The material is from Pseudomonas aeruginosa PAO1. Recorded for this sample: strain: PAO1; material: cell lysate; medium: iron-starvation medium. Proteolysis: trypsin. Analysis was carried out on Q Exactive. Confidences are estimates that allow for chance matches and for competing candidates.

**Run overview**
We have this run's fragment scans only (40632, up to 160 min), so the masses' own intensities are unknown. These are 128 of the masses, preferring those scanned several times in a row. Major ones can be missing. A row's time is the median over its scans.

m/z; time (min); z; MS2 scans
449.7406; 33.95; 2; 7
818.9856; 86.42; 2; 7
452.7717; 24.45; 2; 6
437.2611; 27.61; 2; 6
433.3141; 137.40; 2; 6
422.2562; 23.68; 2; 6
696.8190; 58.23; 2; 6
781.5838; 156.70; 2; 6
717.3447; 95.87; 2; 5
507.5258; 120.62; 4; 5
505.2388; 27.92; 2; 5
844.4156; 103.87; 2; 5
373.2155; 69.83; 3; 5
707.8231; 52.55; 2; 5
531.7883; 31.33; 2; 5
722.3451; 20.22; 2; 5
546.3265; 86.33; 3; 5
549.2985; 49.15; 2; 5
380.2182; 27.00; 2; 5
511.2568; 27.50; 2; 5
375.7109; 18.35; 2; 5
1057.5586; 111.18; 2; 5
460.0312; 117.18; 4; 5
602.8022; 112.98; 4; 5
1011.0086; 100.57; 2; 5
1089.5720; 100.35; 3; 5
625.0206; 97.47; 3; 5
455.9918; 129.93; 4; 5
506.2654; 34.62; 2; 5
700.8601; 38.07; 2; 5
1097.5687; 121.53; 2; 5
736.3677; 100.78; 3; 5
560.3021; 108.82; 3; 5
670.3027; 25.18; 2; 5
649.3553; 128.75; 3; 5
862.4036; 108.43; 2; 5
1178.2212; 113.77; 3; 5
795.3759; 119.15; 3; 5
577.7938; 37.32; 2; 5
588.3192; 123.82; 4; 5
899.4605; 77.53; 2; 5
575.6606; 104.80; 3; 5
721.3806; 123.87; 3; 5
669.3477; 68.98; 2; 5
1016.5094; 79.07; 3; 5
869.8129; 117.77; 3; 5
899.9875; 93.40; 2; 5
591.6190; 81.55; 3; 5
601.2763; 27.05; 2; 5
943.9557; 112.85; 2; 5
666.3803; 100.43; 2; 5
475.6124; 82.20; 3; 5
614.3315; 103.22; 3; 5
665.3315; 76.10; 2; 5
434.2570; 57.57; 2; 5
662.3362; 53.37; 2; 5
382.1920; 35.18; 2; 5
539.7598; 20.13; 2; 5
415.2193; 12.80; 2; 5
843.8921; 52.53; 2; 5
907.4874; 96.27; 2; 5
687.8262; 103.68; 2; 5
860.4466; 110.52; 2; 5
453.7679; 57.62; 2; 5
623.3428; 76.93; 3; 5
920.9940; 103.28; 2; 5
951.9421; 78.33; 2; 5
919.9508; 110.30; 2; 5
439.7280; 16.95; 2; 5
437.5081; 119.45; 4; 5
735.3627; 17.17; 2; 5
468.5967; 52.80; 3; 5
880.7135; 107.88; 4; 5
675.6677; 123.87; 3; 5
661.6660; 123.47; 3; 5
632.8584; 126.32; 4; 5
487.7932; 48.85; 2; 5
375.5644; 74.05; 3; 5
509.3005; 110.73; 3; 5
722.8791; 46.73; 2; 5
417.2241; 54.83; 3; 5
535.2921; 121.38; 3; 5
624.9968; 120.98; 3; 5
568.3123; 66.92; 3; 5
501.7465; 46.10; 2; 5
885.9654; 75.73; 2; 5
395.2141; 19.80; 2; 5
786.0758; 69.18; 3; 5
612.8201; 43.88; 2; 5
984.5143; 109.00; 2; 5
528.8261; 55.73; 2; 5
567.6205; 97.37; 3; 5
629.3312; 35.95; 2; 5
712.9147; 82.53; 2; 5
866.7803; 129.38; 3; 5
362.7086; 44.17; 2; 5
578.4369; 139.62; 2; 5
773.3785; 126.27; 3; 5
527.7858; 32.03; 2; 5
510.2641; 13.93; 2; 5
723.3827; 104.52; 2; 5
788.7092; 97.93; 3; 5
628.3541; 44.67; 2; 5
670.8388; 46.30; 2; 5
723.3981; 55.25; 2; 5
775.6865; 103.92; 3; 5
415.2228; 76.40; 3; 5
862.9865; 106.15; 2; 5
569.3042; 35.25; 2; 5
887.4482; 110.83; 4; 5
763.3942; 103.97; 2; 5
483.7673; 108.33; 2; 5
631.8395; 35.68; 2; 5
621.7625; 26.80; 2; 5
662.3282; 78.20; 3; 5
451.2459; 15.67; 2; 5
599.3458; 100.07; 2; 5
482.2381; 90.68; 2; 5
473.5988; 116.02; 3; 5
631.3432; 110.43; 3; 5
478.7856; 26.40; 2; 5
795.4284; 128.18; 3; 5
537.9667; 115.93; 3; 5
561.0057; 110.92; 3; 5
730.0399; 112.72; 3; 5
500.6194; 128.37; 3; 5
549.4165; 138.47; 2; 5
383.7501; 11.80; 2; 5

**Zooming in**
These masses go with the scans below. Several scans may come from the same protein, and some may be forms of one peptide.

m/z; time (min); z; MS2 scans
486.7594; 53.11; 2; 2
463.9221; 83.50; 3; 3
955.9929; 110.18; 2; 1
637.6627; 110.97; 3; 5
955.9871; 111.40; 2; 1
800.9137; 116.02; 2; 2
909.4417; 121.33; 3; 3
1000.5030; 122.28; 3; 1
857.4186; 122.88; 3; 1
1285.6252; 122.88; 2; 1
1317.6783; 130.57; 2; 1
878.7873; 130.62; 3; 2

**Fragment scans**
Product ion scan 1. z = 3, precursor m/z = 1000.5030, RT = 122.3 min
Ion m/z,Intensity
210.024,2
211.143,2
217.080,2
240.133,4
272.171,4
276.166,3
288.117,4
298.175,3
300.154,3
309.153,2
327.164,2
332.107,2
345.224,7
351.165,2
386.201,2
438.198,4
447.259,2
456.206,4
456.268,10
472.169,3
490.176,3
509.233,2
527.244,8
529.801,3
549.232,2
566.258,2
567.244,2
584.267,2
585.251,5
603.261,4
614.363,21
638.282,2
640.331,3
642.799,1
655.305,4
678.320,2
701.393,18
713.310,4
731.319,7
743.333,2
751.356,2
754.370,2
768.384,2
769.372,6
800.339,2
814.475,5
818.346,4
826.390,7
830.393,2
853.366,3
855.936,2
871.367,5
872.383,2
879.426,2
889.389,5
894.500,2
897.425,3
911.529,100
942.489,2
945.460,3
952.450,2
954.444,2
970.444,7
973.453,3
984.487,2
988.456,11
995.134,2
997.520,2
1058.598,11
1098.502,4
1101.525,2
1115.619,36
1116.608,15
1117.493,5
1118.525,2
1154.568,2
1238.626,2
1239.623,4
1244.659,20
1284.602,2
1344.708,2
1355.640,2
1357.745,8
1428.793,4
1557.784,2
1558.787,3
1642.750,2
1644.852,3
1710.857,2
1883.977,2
Top candidate: SASEDLQSAVQPAASEALEGFPLSPLQTR
Confidence: very high, 98%
From: AMB antimetabolite synthetase AmbE (ambE, Q9I1H3)
Annotated peaks: 911.53 [y8], 1115.62 [y10], 614.36 [y5], 1244.66 [y11], 701.39 [y6], 1058.60 [y9], 988.46 [b10], 456.27 [y8^2+], 1357.75 [y12], 527.24 [int PAASEA], 731.32 [b7], 970.44 [b10-H2O], 889.39 [b9], 814.48 [y7], 585.25 [b6-H2O], 603.26 [b6], 1098.50 [b11-H2O], 456.21 [int PAASE], 1428.79 [y13], 288.12 [int ASE], 713.31 [b7-H2O], 818.35 [b8], 240.13 [int PAA], 472.17 [b5-H2O], 276.17 [y2], 529.80 [y9^2+], 298.18 [int PLS], 300.15 [int LEG], 1644.85 [y15], 490.18 [b5], 800.34 [b8-H2O], 894.50 [y8-NH3], 997.52 [y19-H2O^2+], 332.11 [int SED], 217.08 [int SE], 211.14 [int PL], 942.49 [y18^2+], 1883.98 [y18], 1355.64 [b14], 327.16 [int PAAS], 1284.60 [b13], 386.20 [int QSAV], 447.26 [y8-H2O^2+], 1642.75 [b17]

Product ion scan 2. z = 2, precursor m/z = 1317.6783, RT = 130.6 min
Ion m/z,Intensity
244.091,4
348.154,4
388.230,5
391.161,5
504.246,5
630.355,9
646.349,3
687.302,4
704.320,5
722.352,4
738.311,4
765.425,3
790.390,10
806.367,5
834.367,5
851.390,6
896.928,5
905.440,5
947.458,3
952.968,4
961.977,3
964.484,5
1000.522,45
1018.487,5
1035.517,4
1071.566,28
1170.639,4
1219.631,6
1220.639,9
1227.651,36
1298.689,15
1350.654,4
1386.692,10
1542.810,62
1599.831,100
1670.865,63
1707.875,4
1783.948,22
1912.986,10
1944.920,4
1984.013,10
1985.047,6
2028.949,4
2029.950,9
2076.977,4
Top candidate: LFNEFAELAGPFAGVAPLC(+57.02)LENVR
Confidence: very high, 99%
From: AMB antimetabolite synthetase AmbE (ambE, Q9I1H3)
Annotated peaks: 1599.83 [y15], 1670.87 [y16], 1542.81 [y14], 1000.52 [y8], 1227.65 [y11], 1071.57 [y9], 1783.95 [y17], 1298.69 [y12], 1984.01 [y19], 1912.99 [y18], 790.39 [y6], 630.36 [y5], 851.39 [b7], 834.37 [b7-NH3], 504.25 [b4], 388.23 [y3], 1018.49 [b9-NH3], 391.16 [int FNE], 964.48 [b8], 1035.52 [b9], 244.09 [int NE], 348.15 [int EFA], 1170.64 [y10], 722.35 [b6], 947.46 [b8-NH3]

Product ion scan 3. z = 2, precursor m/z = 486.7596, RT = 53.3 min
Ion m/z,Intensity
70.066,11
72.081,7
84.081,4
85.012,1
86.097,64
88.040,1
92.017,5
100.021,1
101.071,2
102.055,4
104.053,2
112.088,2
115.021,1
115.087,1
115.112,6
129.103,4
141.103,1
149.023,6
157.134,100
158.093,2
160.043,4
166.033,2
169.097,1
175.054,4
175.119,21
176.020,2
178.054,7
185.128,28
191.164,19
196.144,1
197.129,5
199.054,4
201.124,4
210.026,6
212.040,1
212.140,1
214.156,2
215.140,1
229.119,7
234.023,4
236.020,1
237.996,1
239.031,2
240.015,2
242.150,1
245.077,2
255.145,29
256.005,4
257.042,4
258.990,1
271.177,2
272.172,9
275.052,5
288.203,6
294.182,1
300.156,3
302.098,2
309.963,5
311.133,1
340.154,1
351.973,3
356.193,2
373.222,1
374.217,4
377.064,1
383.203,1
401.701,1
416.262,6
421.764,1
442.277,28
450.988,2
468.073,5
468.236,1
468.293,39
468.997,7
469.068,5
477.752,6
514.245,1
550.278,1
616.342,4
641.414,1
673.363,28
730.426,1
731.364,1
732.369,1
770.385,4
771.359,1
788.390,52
Top candidate: ALDGEAQLR
Confidence: very high, 99%
From: AMB antimetabolite synthetase AmbE (ambE, Q9I1H3)
Annotated peaks: 157.13 [a2], 86.10 [imm(L/I)], 788.39 [y7], 185.13 [b2], 673.36 [y6], 175.12 [y1], 229.12 [int LD], 477.75 [p-H2O^2+], 288.20 [y2], 416.26 [y3], 616.34 [y5], 102.06 [imm(E)], 770.39 [y7-H2O], 201.12 [int LD-CO], 300.16 [b3], 214.16 [int QL-CO], 112.09 [imm(R-NH3)], 302.10 [int DGE], 271.18 [y2-NH3], 101.07 [imm(Q)], 158.09 [y1-NH3], 88.04 [imm(D)], 771.36 [y7-NH3], 242.15 [int QL]

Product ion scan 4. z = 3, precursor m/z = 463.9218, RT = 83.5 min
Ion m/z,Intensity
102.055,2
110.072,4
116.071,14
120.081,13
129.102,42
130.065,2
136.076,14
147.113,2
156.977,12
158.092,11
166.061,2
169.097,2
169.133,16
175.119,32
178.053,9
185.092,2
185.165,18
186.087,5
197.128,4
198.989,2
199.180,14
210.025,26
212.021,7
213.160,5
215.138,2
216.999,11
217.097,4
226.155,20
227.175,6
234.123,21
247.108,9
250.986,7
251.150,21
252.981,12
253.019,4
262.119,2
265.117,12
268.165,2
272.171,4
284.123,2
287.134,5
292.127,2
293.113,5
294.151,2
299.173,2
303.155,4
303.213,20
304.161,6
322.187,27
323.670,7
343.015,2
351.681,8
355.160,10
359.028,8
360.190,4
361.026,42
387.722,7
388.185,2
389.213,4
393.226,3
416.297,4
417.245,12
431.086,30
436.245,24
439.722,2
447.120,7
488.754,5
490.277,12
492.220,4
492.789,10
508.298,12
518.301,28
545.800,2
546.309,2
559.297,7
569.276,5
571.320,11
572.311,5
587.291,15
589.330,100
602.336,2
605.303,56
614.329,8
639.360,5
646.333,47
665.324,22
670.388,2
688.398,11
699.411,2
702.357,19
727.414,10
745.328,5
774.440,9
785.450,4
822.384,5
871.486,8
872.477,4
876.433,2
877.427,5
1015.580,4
Top candidate: LHAPADPVATLER
Confidence: very high, 99%
From: AMB antimetabolite synthetase AmbE (ambE, Q9I1H3)
Annotated peaks: 589.33 [y5], 605.30 [b6], 175.12 [y1], 322.19 [b3], 251.15 [b2], 702.36 [b7], 587.29 [b6-H2O], 490.28 [b5], 417.25 [y3], 688.40 [y6], 571.32 [y5-H2O], 158.09 [y1-NH3], 355.16 [int APAD], 351.68 [b7^2+], 304.16 [y2], 287.13 [y2-NH3], 785.45 [y7], 110.07 [imm(H)], 303.16 [b6^2+], 393.23 [y7^2+], 284.12 [int PAD], 102.06 [imm(E)], 294.15 [b6-H2O^2+], 670.39 [y6-H2O], 268.17 [int PVA]

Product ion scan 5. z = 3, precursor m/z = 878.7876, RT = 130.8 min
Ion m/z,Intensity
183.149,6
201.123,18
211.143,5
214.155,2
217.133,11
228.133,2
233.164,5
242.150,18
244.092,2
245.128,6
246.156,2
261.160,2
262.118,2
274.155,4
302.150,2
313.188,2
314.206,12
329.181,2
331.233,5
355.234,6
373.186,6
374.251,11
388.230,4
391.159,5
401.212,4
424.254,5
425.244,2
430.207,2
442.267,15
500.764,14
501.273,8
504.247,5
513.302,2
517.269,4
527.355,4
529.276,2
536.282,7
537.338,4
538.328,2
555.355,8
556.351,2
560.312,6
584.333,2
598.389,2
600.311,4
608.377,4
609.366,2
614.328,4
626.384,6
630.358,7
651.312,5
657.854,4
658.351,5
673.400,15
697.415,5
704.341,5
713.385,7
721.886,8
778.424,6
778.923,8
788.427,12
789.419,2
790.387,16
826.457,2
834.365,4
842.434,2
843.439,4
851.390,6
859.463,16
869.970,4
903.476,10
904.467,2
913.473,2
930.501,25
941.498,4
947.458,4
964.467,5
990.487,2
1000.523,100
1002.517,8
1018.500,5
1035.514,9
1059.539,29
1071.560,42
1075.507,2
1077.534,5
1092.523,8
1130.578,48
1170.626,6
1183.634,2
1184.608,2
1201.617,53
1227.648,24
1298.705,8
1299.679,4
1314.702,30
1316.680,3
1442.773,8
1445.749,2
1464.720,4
Same neutral mass as scan 2, in a different charge state and at about the same time. Shared peaks include that scan's y3, y5, y6, y8, y9, y10, y11 and y12.
Top candidate: LFNEFAELAGPFAGVAPLC(+57.02)LENVR
Confidence: very high, 99%
From: AMB antimetabolite synthetase AmbE (ambE, Q9I1H3)
Annotated peaks: 1000.52 [y8], 1130.58 [y21^2+], 1071.56 [y9], 1227.65 [y11], 242.15 [int LAG], 790.39 [y6], 500.76 [y8^2+], 217.13 [int PF-CO], 903.48 [y7], 1035.51 [b9], 1092.52 [b10], 1298.71 [y12], 536.28 [y9^2+], 630.36 [y5], 183.15 [int PL-CO], 1170.63 [y10], 373.19 [int AGPF], 851.39 [b7], 245.13 [int PF], 211.14 [int PL], 704.34 [b6-H2O], 964.47 [b8], 1018.50 [b9-NH3], 233.16 [a2], 391.16 [int FNE], 504.25 [b4], 651.31 [b5], 388.23 [y3], 517.27 [y4], 947.46 [b8-NH3], 614.33 [y11^2+], 1464.72 [b14], 834.37 [b7-NH3], 244.09 [int NE], 302.15 [int GPF], 1075.51 [b10-NH3], 228.13 [int AGV], 1445.75 [y13], 261.16 [b2], 262.12 [int FN]
Apparently also in the isolation window: SLLQLAAEAADLADKAR (2+), giving 201.12 [b2], 246.16 [y2], 314.21 [b3], 374.25 [y3], 442.27 [b4], 560.31 [y5], 626.38 [b6], 673.40 [y6], 788.43 [y7], 859.46 [y8], 930.50 [y9], 1059.54 [y10], 1201.62 [y12], 1314.70 [y13]

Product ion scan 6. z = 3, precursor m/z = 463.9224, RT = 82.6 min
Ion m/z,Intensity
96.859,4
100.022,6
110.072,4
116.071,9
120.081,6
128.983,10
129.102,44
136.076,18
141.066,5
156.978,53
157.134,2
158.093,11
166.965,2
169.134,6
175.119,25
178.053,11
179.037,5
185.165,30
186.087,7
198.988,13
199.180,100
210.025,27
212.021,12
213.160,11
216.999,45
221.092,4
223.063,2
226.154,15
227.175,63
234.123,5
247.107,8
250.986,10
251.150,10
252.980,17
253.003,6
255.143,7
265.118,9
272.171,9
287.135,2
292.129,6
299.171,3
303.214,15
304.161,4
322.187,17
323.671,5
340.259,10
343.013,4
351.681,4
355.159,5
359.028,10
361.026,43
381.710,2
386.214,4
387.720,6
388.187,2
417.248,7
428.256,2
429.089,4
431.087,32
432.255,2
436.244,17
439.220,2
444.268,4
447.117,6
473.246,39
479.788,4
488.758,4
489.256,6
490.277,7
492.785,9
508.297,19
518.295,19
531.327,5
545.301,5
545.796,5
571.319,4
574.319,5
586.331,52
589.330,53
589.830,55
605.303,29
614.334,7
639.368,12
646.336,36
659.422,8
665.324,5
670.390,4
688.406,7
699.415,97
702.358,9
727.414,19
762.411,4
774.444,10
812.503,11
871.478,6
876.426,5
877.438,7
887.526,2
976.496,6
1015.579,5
The same precursor as scan 4. The peaks in common include scan 4's b6, b7, b7^2+, y1, y2, y3, y5 and y6.
Top candidate: LHAPADPVATLER
Confidence: very high, 99%
From: AMB antimetabolite synthetase AmbE (ambE, Q9I1H3)
Annotated peaks: 589.33 [y5], 605.30 [b6], 175.12 [y1], 518.30 [y4], 322.19 [b3], 158.09 [y1-NH3], 251.15 [b2], 702.36 [b7], 490.28 [b5], 417.25 [y3], 688.41 [y6], 571.32 [y5-H2O], 110.07 [imm(H)], 670.39 [y6-H2O], 351.68 [b7^2+], 304.16 [y2], 287.14 [y2-NH3]
Apparently also in the isolation window: IVYGALDKVKER (3+), giving 213.16 [b2], 432.26 [y3], 531.33 [y4], 659.42 [y5], 774.44 [y6], 887.53 [y7]

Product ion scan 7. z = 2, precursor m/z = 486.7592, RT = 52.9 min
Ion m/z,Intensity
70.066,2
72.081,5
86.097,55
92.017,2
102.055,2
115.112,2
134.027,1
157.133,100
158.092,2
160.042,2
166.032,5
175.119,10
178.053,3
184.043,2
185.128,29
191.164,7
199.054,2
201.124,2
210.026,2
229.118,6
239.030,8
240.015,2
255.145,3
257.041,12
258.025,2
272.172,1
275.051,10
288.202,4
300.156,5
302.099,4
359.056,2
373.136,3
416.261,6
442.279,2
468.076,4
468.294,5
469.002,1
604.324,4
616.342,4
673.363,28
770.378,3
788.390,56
Same precursor as scan 3 and at about the same time. Shared peaks include scan 3's b2, b3, y1, y2, y3, y5, y6 and y7.
Top candidate: ALDGEAQLR
Confidence: very high, 99%
From: AMB antimetabolite synthetase AmbE (ambE, Q9I1H3)
Annotated peaks: 157.13 [a2], 788.39 [y7], 86.10 [imm(L/I)], 185.13 [b2], 673.36 [y6], 175.12 [y1], 229.12 [int LD], 416.26 [y3], 300.16 [b3], 288.20 [y2], 302.10 [int DGE], 616.34 [y5], 770.38 [y7-H2O], 373.14 [int DGEA], 201.12 [int LD-CO], 102.06 [imm(E)], 158.09 [y1-NH3]

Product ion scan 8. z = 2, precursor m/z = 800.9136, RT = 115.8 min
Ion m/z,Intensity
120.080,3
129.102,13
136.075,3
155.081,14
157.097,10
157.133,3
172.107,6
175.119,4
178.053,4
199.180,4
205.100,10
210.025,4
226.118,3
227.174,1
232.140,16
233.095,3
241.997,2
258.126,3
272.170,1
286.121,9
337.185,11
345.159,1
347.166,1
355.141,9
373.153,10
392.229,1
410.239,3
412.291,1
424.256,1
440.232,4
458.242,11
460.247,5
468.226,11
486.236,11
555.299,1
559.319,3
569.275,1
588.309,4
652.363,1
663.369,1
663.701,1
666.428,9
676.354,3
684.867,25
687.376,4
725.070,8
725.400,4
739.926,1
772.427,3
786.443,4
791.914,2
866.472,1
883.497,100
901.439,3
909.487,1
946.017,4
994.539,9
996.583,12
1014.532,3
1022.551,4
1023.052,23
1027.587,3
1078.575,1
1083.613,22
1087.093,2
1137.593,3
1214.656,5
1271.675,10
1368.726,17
Top candidate: TMPGMSLPVQVLDGR
Confidence: very high, 99%
From: AMB antimetabolite synthetase AmbE (ambE, Q9I1H3)
Annotated peaks: 883.50 [y8], 684.87 [y13^2+], 1083.61 [y10], 1368.73 [y13], 232.14 [y2], 155.08 [int PG], 996.58 [y9], 486.24 [int PGMSL], 205.10 [a2], 373.15 [int PGMS], 1271.68 [y12], 286.12 [int MPG], 460.25 [y4], 1214.66 [y11], 175.12 [y1], 687.38 [y6], 786.44 [y7], 233.10 [b2], 676.35 [y13-NH3^2+], 559.32 [y5], 347.17 [y3], 424.26 [int PVQV], 866.47 [y8-NH3], 652.36 [int PVQVLD]

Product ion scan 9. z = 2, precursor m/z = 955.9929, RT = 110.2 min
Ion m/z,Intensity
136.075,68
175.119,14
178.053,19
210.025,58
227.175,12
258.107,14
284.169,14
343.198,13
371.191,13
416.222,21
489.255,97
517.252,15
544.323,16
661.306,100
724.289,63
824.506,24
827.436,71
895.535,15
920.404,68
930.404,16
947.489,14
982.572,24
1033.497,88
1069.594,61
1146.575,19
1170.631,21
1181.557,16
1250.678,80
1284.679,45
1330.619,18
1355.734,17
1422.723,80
Top candidate: AADLLVERLPGDGDWAGR
Confidence: high, 90%
From: AMB antimetabolite synthetase AmbE (ambE, Q9I1H3)
Annotated peaks: 661.31 [y6], 489.26 [y4], 1250.68 [b12], 1422.72 [b14], 827.44 [y15^2+], 930.40 [y9], 258.11 [b3], 175.12 [y1], 371.19 [b4], 343.20 [a4], 227.18 [int LL]
Apparently also in the isolation window: DAEAHEAPVILDSYANTSSAGSVIALHK (3+), giving 284.17 [y2], 724.29 [b7], 895.54 [y9], 920.40 [b9], 982.57 [y10], 1033.50 [b10], 1069.59 [y11], 1146.58 [b11], 1284.68 [y13]

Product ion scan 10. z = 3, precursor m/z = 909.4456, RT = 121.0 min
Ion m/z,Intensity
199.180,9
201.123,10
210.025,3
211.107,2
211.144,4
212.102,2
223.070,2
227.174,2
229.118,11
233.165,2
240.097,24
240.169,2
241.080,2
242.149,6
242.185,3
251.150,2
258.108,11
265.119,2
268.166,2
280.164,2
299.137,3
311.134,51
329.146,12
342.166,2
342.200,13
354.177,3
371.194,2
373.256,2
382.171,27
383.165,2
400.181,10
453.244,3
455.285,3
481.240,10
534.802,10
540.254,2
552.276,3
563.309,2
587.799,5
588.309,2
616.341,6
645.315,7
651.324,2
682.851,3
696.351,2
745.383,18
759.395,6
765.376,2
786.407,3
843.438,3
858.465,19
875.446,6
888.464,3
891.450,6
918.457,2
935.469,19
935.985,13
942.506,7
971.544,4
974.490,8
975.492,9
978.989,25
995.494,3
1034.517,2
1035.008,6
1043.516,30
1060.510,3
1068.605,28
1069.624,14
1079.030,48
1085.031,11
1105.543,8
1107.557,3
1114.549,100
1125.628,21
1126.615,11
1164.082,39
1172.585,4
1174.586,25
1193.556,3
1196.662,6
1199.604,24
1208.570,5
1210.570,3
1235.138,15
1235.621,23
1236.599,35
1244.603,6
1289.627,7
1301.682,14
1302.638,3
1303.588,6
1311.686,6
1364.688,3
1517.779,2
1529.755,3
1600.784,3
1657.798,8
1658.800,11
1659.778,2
Top candidate: EQAAVAAESPLALADDLGEGEWTARR
Confidence: high, 90%
From: AMB antimetabolite synthetase AmbE (ambE, Q9I1H3)
Annotated peaks: 1114.55 [y21^2+], 311.13 [b3-H2O], 1079.03 [y20^2+], 1164.08 [y22^2+], 1043.52 [y19^2+], 382.17 [b4-H2O], 978.99 [y18^2+], 1174.59 [y10], 240.10 [b2-H2O], 1199.60 [y23^2+], 935.47 [y17^2+], 1235.14 [y24^2+], 329.15 [b3], 258.11 [b2], 229.12 [int DL], 201.12 [int DL-CO], 481.24 [b5-H2O], 400.18 [b4], 1105.54 [y21-H2O^2+], 645.32 [y11^2+], 1289.63 [y11], 1035.01 [y19-NH3^2+], 242.15 [int AAV], 875.45 [y7], 587.80 [y10^2+], 211.14 [int PL], 552.28 [b6-H2O], 1034.52 [y19-H2O^2+], 241.08 [b2-NH3], 371.19 [int VAAE]

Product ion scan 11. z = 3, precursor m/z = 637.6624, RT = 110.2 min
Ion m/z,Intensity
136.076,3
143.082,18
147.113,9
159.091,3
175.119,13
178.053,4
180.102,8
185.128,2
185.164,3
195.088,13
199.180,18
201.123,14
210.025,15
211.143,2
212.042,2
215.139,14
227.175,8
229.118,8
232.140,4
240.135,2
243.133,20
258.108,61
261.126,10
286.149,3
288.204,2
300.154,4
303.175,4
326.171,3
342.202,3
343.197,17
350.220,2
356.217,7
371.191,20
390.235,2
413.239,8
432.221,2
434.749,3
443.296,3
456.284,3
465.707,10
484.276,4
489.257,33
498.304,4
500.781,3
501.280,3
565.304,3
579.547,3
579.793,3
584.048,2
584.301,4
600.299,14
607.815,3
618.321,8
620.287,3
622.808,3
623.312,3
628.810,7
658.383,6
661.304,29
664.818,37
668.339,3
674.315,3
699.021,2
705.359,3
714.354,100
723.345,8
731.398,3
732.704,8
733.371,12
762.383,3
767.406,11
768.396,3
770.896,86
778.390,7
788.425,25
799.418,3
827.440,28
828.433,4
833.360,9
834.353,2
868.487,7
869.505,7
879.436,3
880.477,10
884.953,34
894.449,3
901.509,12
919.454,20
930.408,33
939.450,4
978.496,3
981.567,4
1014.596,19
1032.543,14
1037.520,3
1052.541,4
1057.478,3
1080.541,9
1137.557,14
Same neutral mass as scan 9, in a different charge state and at about the same time. The peaks in common include scan 9's b3, b4, y1, y4, y6, y9 and y15^2+.
Top candidate: AADLLVERLPGDGDWAGR
Confidence: very high, 99%
From: AMB antimetabolite synthetase AmbE (ambE, Q9I1H3)
Annotated peaks: 714.35 [y13^2+], 770.90 [y14^2+], 258.11 [b3], 664.82 [y12^2+], 884.95 [y16^2+], 489.26 [y4], 930.41 [y9], 661.30 [y6], 827.44 [y15^2+], 371.19 [b4], 199.18 [int LL-CO], 143.08 [b2], 343.20 [a4], 600.30 [y11^2+], 201.12 [int DL-CO], 175.12 [y1], 465.71 [y9^2+], 833.36 [y8], 227.18 [int LL], 229.12 [int DL], 413.24 [int ADLL], 868.49 [b8], 300.15 [int ADL], 484.28 [b5], 981.57 [b9], 232.14 [y2], 498.30 [int LVER], 303.18 [y3], 159.09 [imm(W)], 286.15 [y3-NH3], 342.20 [int DLL], 762.38 [y14-NH3^2+], 434.75 [b8^2+], 456.28 [a5], 211.14 [int LP]

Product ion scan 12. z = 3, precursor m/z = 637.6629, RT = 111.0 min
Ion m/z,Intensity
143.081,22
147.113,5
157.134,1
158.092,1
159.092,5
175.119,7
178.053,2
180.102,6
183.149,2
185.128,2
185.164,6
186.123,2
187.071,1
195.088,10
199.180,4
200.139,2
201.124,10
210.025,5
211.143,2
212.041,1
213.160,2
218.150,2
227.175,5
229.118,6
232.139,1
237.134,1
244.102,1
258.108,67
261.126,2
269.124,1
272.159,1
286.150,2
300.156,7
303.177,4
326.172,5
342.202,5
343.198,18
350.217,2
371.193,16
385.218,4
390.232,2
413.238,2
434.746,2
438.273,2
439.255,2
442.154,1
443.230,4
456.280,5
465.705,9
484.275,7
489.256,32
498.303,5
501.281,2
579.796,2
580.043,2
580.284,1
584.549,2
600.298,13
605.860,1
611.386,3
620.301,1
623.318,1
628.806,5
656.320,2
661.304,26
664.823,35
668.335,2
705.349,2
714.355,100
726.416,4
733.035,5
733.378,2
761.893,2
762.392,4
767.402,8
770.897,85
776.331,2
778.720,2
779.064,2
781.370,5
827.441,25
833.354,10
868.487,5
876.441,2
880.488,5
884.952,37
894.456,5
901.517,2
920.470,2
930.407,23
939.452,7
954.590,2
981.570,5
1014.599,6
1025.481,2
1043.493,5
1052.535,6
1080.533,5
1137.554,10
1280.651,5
Same precursor as scan 11. Shared peaks include scan 11's y9, y9^2+, y11^2+, y12^2+, y13^2+, y14^2+, y15^2+ and y16^2+.
Top candidate: AADLLVERLPGDGDWAGR
Confidence: very high, 99%
From: AMB antimetabolite synthetase AmbE (ambE, Q9I1H3)
Annotated peaks: 714.36 [y13^2+], 770.90 [y14^2+], 258.11 [b3], 884.95 [y16^2+], 664.82 [y12^2+], 489.26 [y4], 661.30 [y6], 827.44 [y15^2+], 930.41 [y9], 143.08 [b2], 343.20 [a4], 371.19 [b4], 600.30 [y11^2+], 201.12 [int DL-CO], 833.35 [y8], 465.71 [y9^2+], 300.16 [int ADL], 484.28 [b5], 175.12 [y1], 229.12 [int DL], 185.16 [int LV-CO], 868.49 [b8], 1043.49 [y10], 498.30 [int LVER], 342.20 [int DLL], 456.28 [a5], 981.57 [b9], 227.18 [int LL], 159.09 [imm(W)], 385.22 [int VER], 303.18 [y3], 199.18 [int LL-CO], 413.24 [int ADLL], 286.15 [y3-NH3], 776.33 [y7], 920.47 [y17^2+], 211.14 [int LP], 213.16 [int LV], 705.35 [y13-H2O^2+], 876.44 [y16-NH3^2+], 434.75 [b8^2+], 761.89 [y14-H2O^2+], 1025.48 [y10-H2O], 183.15 [int LP-CO], 442.15 [int PGDGD], 158.09 [y1-NH3], 232.14 [y2], 187.07 [int AD]

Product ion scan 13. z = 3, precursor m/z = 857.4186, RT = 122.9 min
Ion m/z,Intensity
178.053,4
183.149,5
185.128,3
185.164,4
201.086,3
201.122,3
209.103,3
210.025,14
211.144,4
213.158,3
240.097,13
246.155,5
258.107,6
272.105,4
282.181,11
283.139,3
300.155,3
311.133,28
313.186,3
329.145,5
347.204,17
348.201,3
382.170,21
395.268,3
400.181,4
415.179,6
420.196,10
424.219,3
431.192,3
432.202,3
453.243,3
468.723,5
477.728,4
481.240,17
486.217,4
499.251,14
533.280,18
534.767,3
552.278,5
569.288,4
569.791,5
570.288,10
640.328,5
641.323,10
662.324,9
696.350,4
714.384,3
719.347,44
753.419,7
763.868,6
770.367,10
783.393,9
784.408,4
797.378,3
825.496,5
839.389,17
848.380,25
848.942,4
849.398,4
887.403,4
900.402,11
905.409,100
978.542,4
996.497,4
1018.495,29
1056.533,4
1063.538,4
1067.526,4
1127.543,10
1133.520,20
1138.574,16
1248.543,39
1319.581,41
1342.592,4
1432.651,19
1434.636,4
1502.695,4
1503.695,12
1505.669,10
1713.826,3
Compared with scan 10, the neutral mass is about 156.08 Da lighter. Shared peaks include that scan's b2, b3 and b4. Moved by the same mass: that scan's y10 to 1018.50 (y9 here).
Top candidate: EQAAVAAESPLALADDLGEGEWTAR
Confidence: very high, 99%
From: AMB antimetabolite synthetase AmbE (ambE, Q9I1H3)
Annotated peaks: 905.41 [y8], 719.35 [y6], 1319.58 [y12], 1248.54 [y11], 1018.50 [y9], 311.13 [b3-H2O], 848.38 [y7], 382.17 [b4-H2O], 1133.52 [y10], 1432.65 [y13], 533.28 [y4], 347.20 [y3], 839.39 [b9-H2O], 481.24 [b5-H2O], 1138.57 [b12], 499.25 [b5], 240.10 [b2-H2O], 1503.70 [y14], 282.18 [int PLA], 641.32 [b7], 770.37 [b8], 570.29 [b6], 662.32 [y5], 258.11 [b2], 415.18 [int LADD], 246.16 [y2], 552.28 [b6-H2O], 183.15 [int PL-CO], 329.15 [b3], 400.18 [b4], 1067.53 [b11], 887.40 [y8-H2O], 211.14 [int PL], 185.13 [int LA], 313.19 [int AAVA], 300.16 [int LAD], 1713.83 [y16], 201.09 [int AE]

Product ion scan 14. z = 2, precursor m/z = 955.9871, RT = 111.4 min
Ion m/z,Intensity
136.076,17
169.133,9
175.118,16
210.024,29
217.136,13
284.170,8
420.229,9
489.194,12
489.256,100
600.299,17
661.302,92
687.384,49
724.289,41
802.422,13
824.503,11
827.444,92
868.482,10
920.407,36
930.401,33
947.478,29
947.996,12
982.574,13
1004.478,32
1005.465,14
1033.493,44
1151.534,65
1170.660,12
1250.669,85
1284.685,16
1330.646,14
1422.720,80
Same neutral mass as scan 11, in a different charge state. Shared peaks include scan 11's b8, y1, y4, y6, y9, y11^2+ and y15^2+.
Top candidate: AADLLVERLPGDGDWAGR
Confidence: high, 90%
From: AMB antimetabolite synthetase AmbE (ambE, Q9I1H3)
Annotated peaks: 489.26 [y4], 661.30 [y6], 827.44 [y15^2+], 1250.67 [b12], 1422.72 [b14], 930.40 [y9], 947.48 [p-NH3^2+], 600.30 [y11^2+], 175.12 [y1], 868.48 [b8]

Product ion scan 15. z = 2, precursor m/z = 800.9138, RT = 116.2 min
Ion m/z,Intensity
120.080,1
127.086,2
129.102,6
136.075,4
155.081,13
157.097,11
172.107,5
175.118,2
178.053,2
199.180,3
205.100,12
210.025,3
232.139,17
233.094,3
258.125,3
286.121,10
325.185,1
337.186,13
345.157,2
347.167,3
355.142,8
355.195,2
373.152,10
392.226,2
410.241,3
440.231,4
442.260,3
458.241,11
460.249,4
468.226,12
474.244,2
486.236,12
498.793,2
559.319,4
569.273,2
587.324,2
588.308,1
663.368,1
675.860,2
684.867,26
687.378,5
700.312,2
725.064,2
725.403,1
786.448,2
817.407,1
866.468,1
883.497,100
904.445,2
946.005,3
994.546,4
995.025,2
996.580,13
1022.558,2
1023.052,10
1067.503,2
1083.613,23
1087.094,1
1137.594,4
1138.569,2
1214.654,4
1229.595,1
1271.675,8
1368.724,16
The same precursor as scan 8 and at about the same time. The peaks in common include that scan's y7, y8, y9, y10, y11, y12, y13 and y13^2+.
Top candidate: TMPGMSLPVQVLDGR
Confidence: very high, 99%
From: AMB antimetabolite synthetase AmbE (ambE, Q9I1H3)
Annotated peaks: 883.50 [y8], 684.87 [y13^2+], 1083.61 [y10], 232.14 [y2], 1368.72 [y13], 155.08 [int PG], 996.58 [y9], 205.10 [a2], 486.24 [int PGMSL], 286.12 [int MPG], 373.15 [int PGMS], 1271.68 [y12], 687.38 [y6], 1214.65 [y11], 460.25 [y4], 559.32 [y5], 233.09 [b2], 347.17 [y3], 675.86 [y13-H2O^2+], 175.12 [y1], 786.45 [y7], 127.09 [int PG-CO], 700.31 [b7-H2O], 498.79 [y9^2+], 866.47 [y8-NH3], 325.19 [int PVQ]

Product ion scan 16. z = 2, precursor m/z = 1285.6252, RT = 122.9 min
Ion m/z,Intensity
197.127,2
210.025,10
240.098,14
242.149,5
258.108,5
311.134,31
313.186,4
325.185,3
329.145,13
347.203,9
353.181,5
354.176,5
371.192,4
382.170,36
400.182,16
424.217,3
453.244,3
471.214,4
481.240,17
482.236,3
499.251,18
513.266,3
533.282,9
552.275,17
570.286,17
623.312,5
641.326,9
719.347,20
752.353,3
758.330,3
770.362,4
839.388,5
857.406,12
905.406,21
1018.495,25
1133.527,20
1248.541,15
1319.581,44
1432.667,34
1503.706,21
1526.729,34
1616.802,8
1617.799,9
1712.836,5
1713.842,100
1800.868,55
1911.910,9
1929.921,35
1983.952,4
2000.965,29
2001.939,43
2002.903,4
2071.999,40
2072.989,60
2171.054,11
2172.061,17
The same neutral mass as scan 13, at another charge and at about the same time. Shared peaks include scan 13's y8, y9, y10, y11, y12, y13, y14 and y16.
Top candidate: EQAAVAAESPLALADDLGEGEWTAR
Confidence: very high, 99%
From: AMB antimetabolite synthetase AmbE (ambE, Q9I1H3)
Annotated peaks: 1713.84 [y16], 2072.99 [y20 isotope], 1800.87 [y17], 1319.58 [y12], 2072.00 [y20], 382.17 [b4-H2O], 1929.92 [y18], 1432.67 [y13], 311.13 [b3-H2O], 2000.97 [y19], 1018.50 [y9], 1503.71 [y14], 905.41 [y8], 1133.53 [y10], 719.35 [y6], 499.25 [b5], 552.28 [b6-H2O], 481.24 [b5-H2O], 570.29 [b6], 2172.06 [y21 isotope], 400.18 [b4], 1248.54 [y11], 240.10 [b2-H2O], 329.15 [b3], 857.41 [b9], 2171.05 [y21], 1911.91 [y18-H2O], 533.28 [y4], 1617.80 [y15 isotope], 347.20 [y3], 641.33 [b7], 1616.80 [y15], 623.31 [b7-H2O], 242.15 [int AAV], 839.39 [b9-H2O], 258.11 [b2], 770.36 [b8], 371.19 [int VAAE], 1983.95 [y19-NH3], 313.19 [int AAVA], 752.35 [y14^2+]

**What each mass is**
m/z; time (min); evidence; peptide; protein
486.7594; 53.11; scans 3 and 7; ALDGEAQLR; ambE
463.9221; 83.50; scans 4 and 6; LHAPADPVATLER; ambE
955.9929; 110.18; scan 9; AADLLVERLPGDGDWAGR; ambE
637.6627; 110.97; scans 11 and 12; AADLLVERLPGDGDWAGR; ambE
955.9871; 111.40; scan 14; AADLLVERLPGDGDWAGR; ambE
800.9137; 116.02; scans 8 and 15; TMPGMSLPVQVLDGR; ambE
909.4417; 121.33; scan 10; EQAAVAAESPLALADDLGEGEWTARR; ambE
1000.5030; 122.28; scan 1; SASEDLQSAVQPAASEALEGFPLSPLQTR; ambE
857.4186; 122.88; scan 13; EQAAVAAESPLALADDLGEGEWTAR; ambE
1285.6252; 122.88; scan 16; EQAAVAAESPLALADDLGEGEWTAR; ambE
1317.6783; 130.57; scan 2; LFNEFAELAGPFAGVAPLC(+57.02)LENVR; ambE
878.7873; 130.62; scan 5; LFNEFAELAGPFAGVAPLC(+57.02)LENVR; ambE

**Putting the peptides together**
- Scans 1, 2, 3, 4, 5, 6, 7, 8, 9, 10, 11, 12, 13, 14, 15 and 16: 8 peptides of AMB antimetabolite synthetase AmbE (ambE, Q9I1H3). These scans cover residues 2-30, 48-60, 64-72, 77-109, 210-235 and 284-307 of its 2124 residues.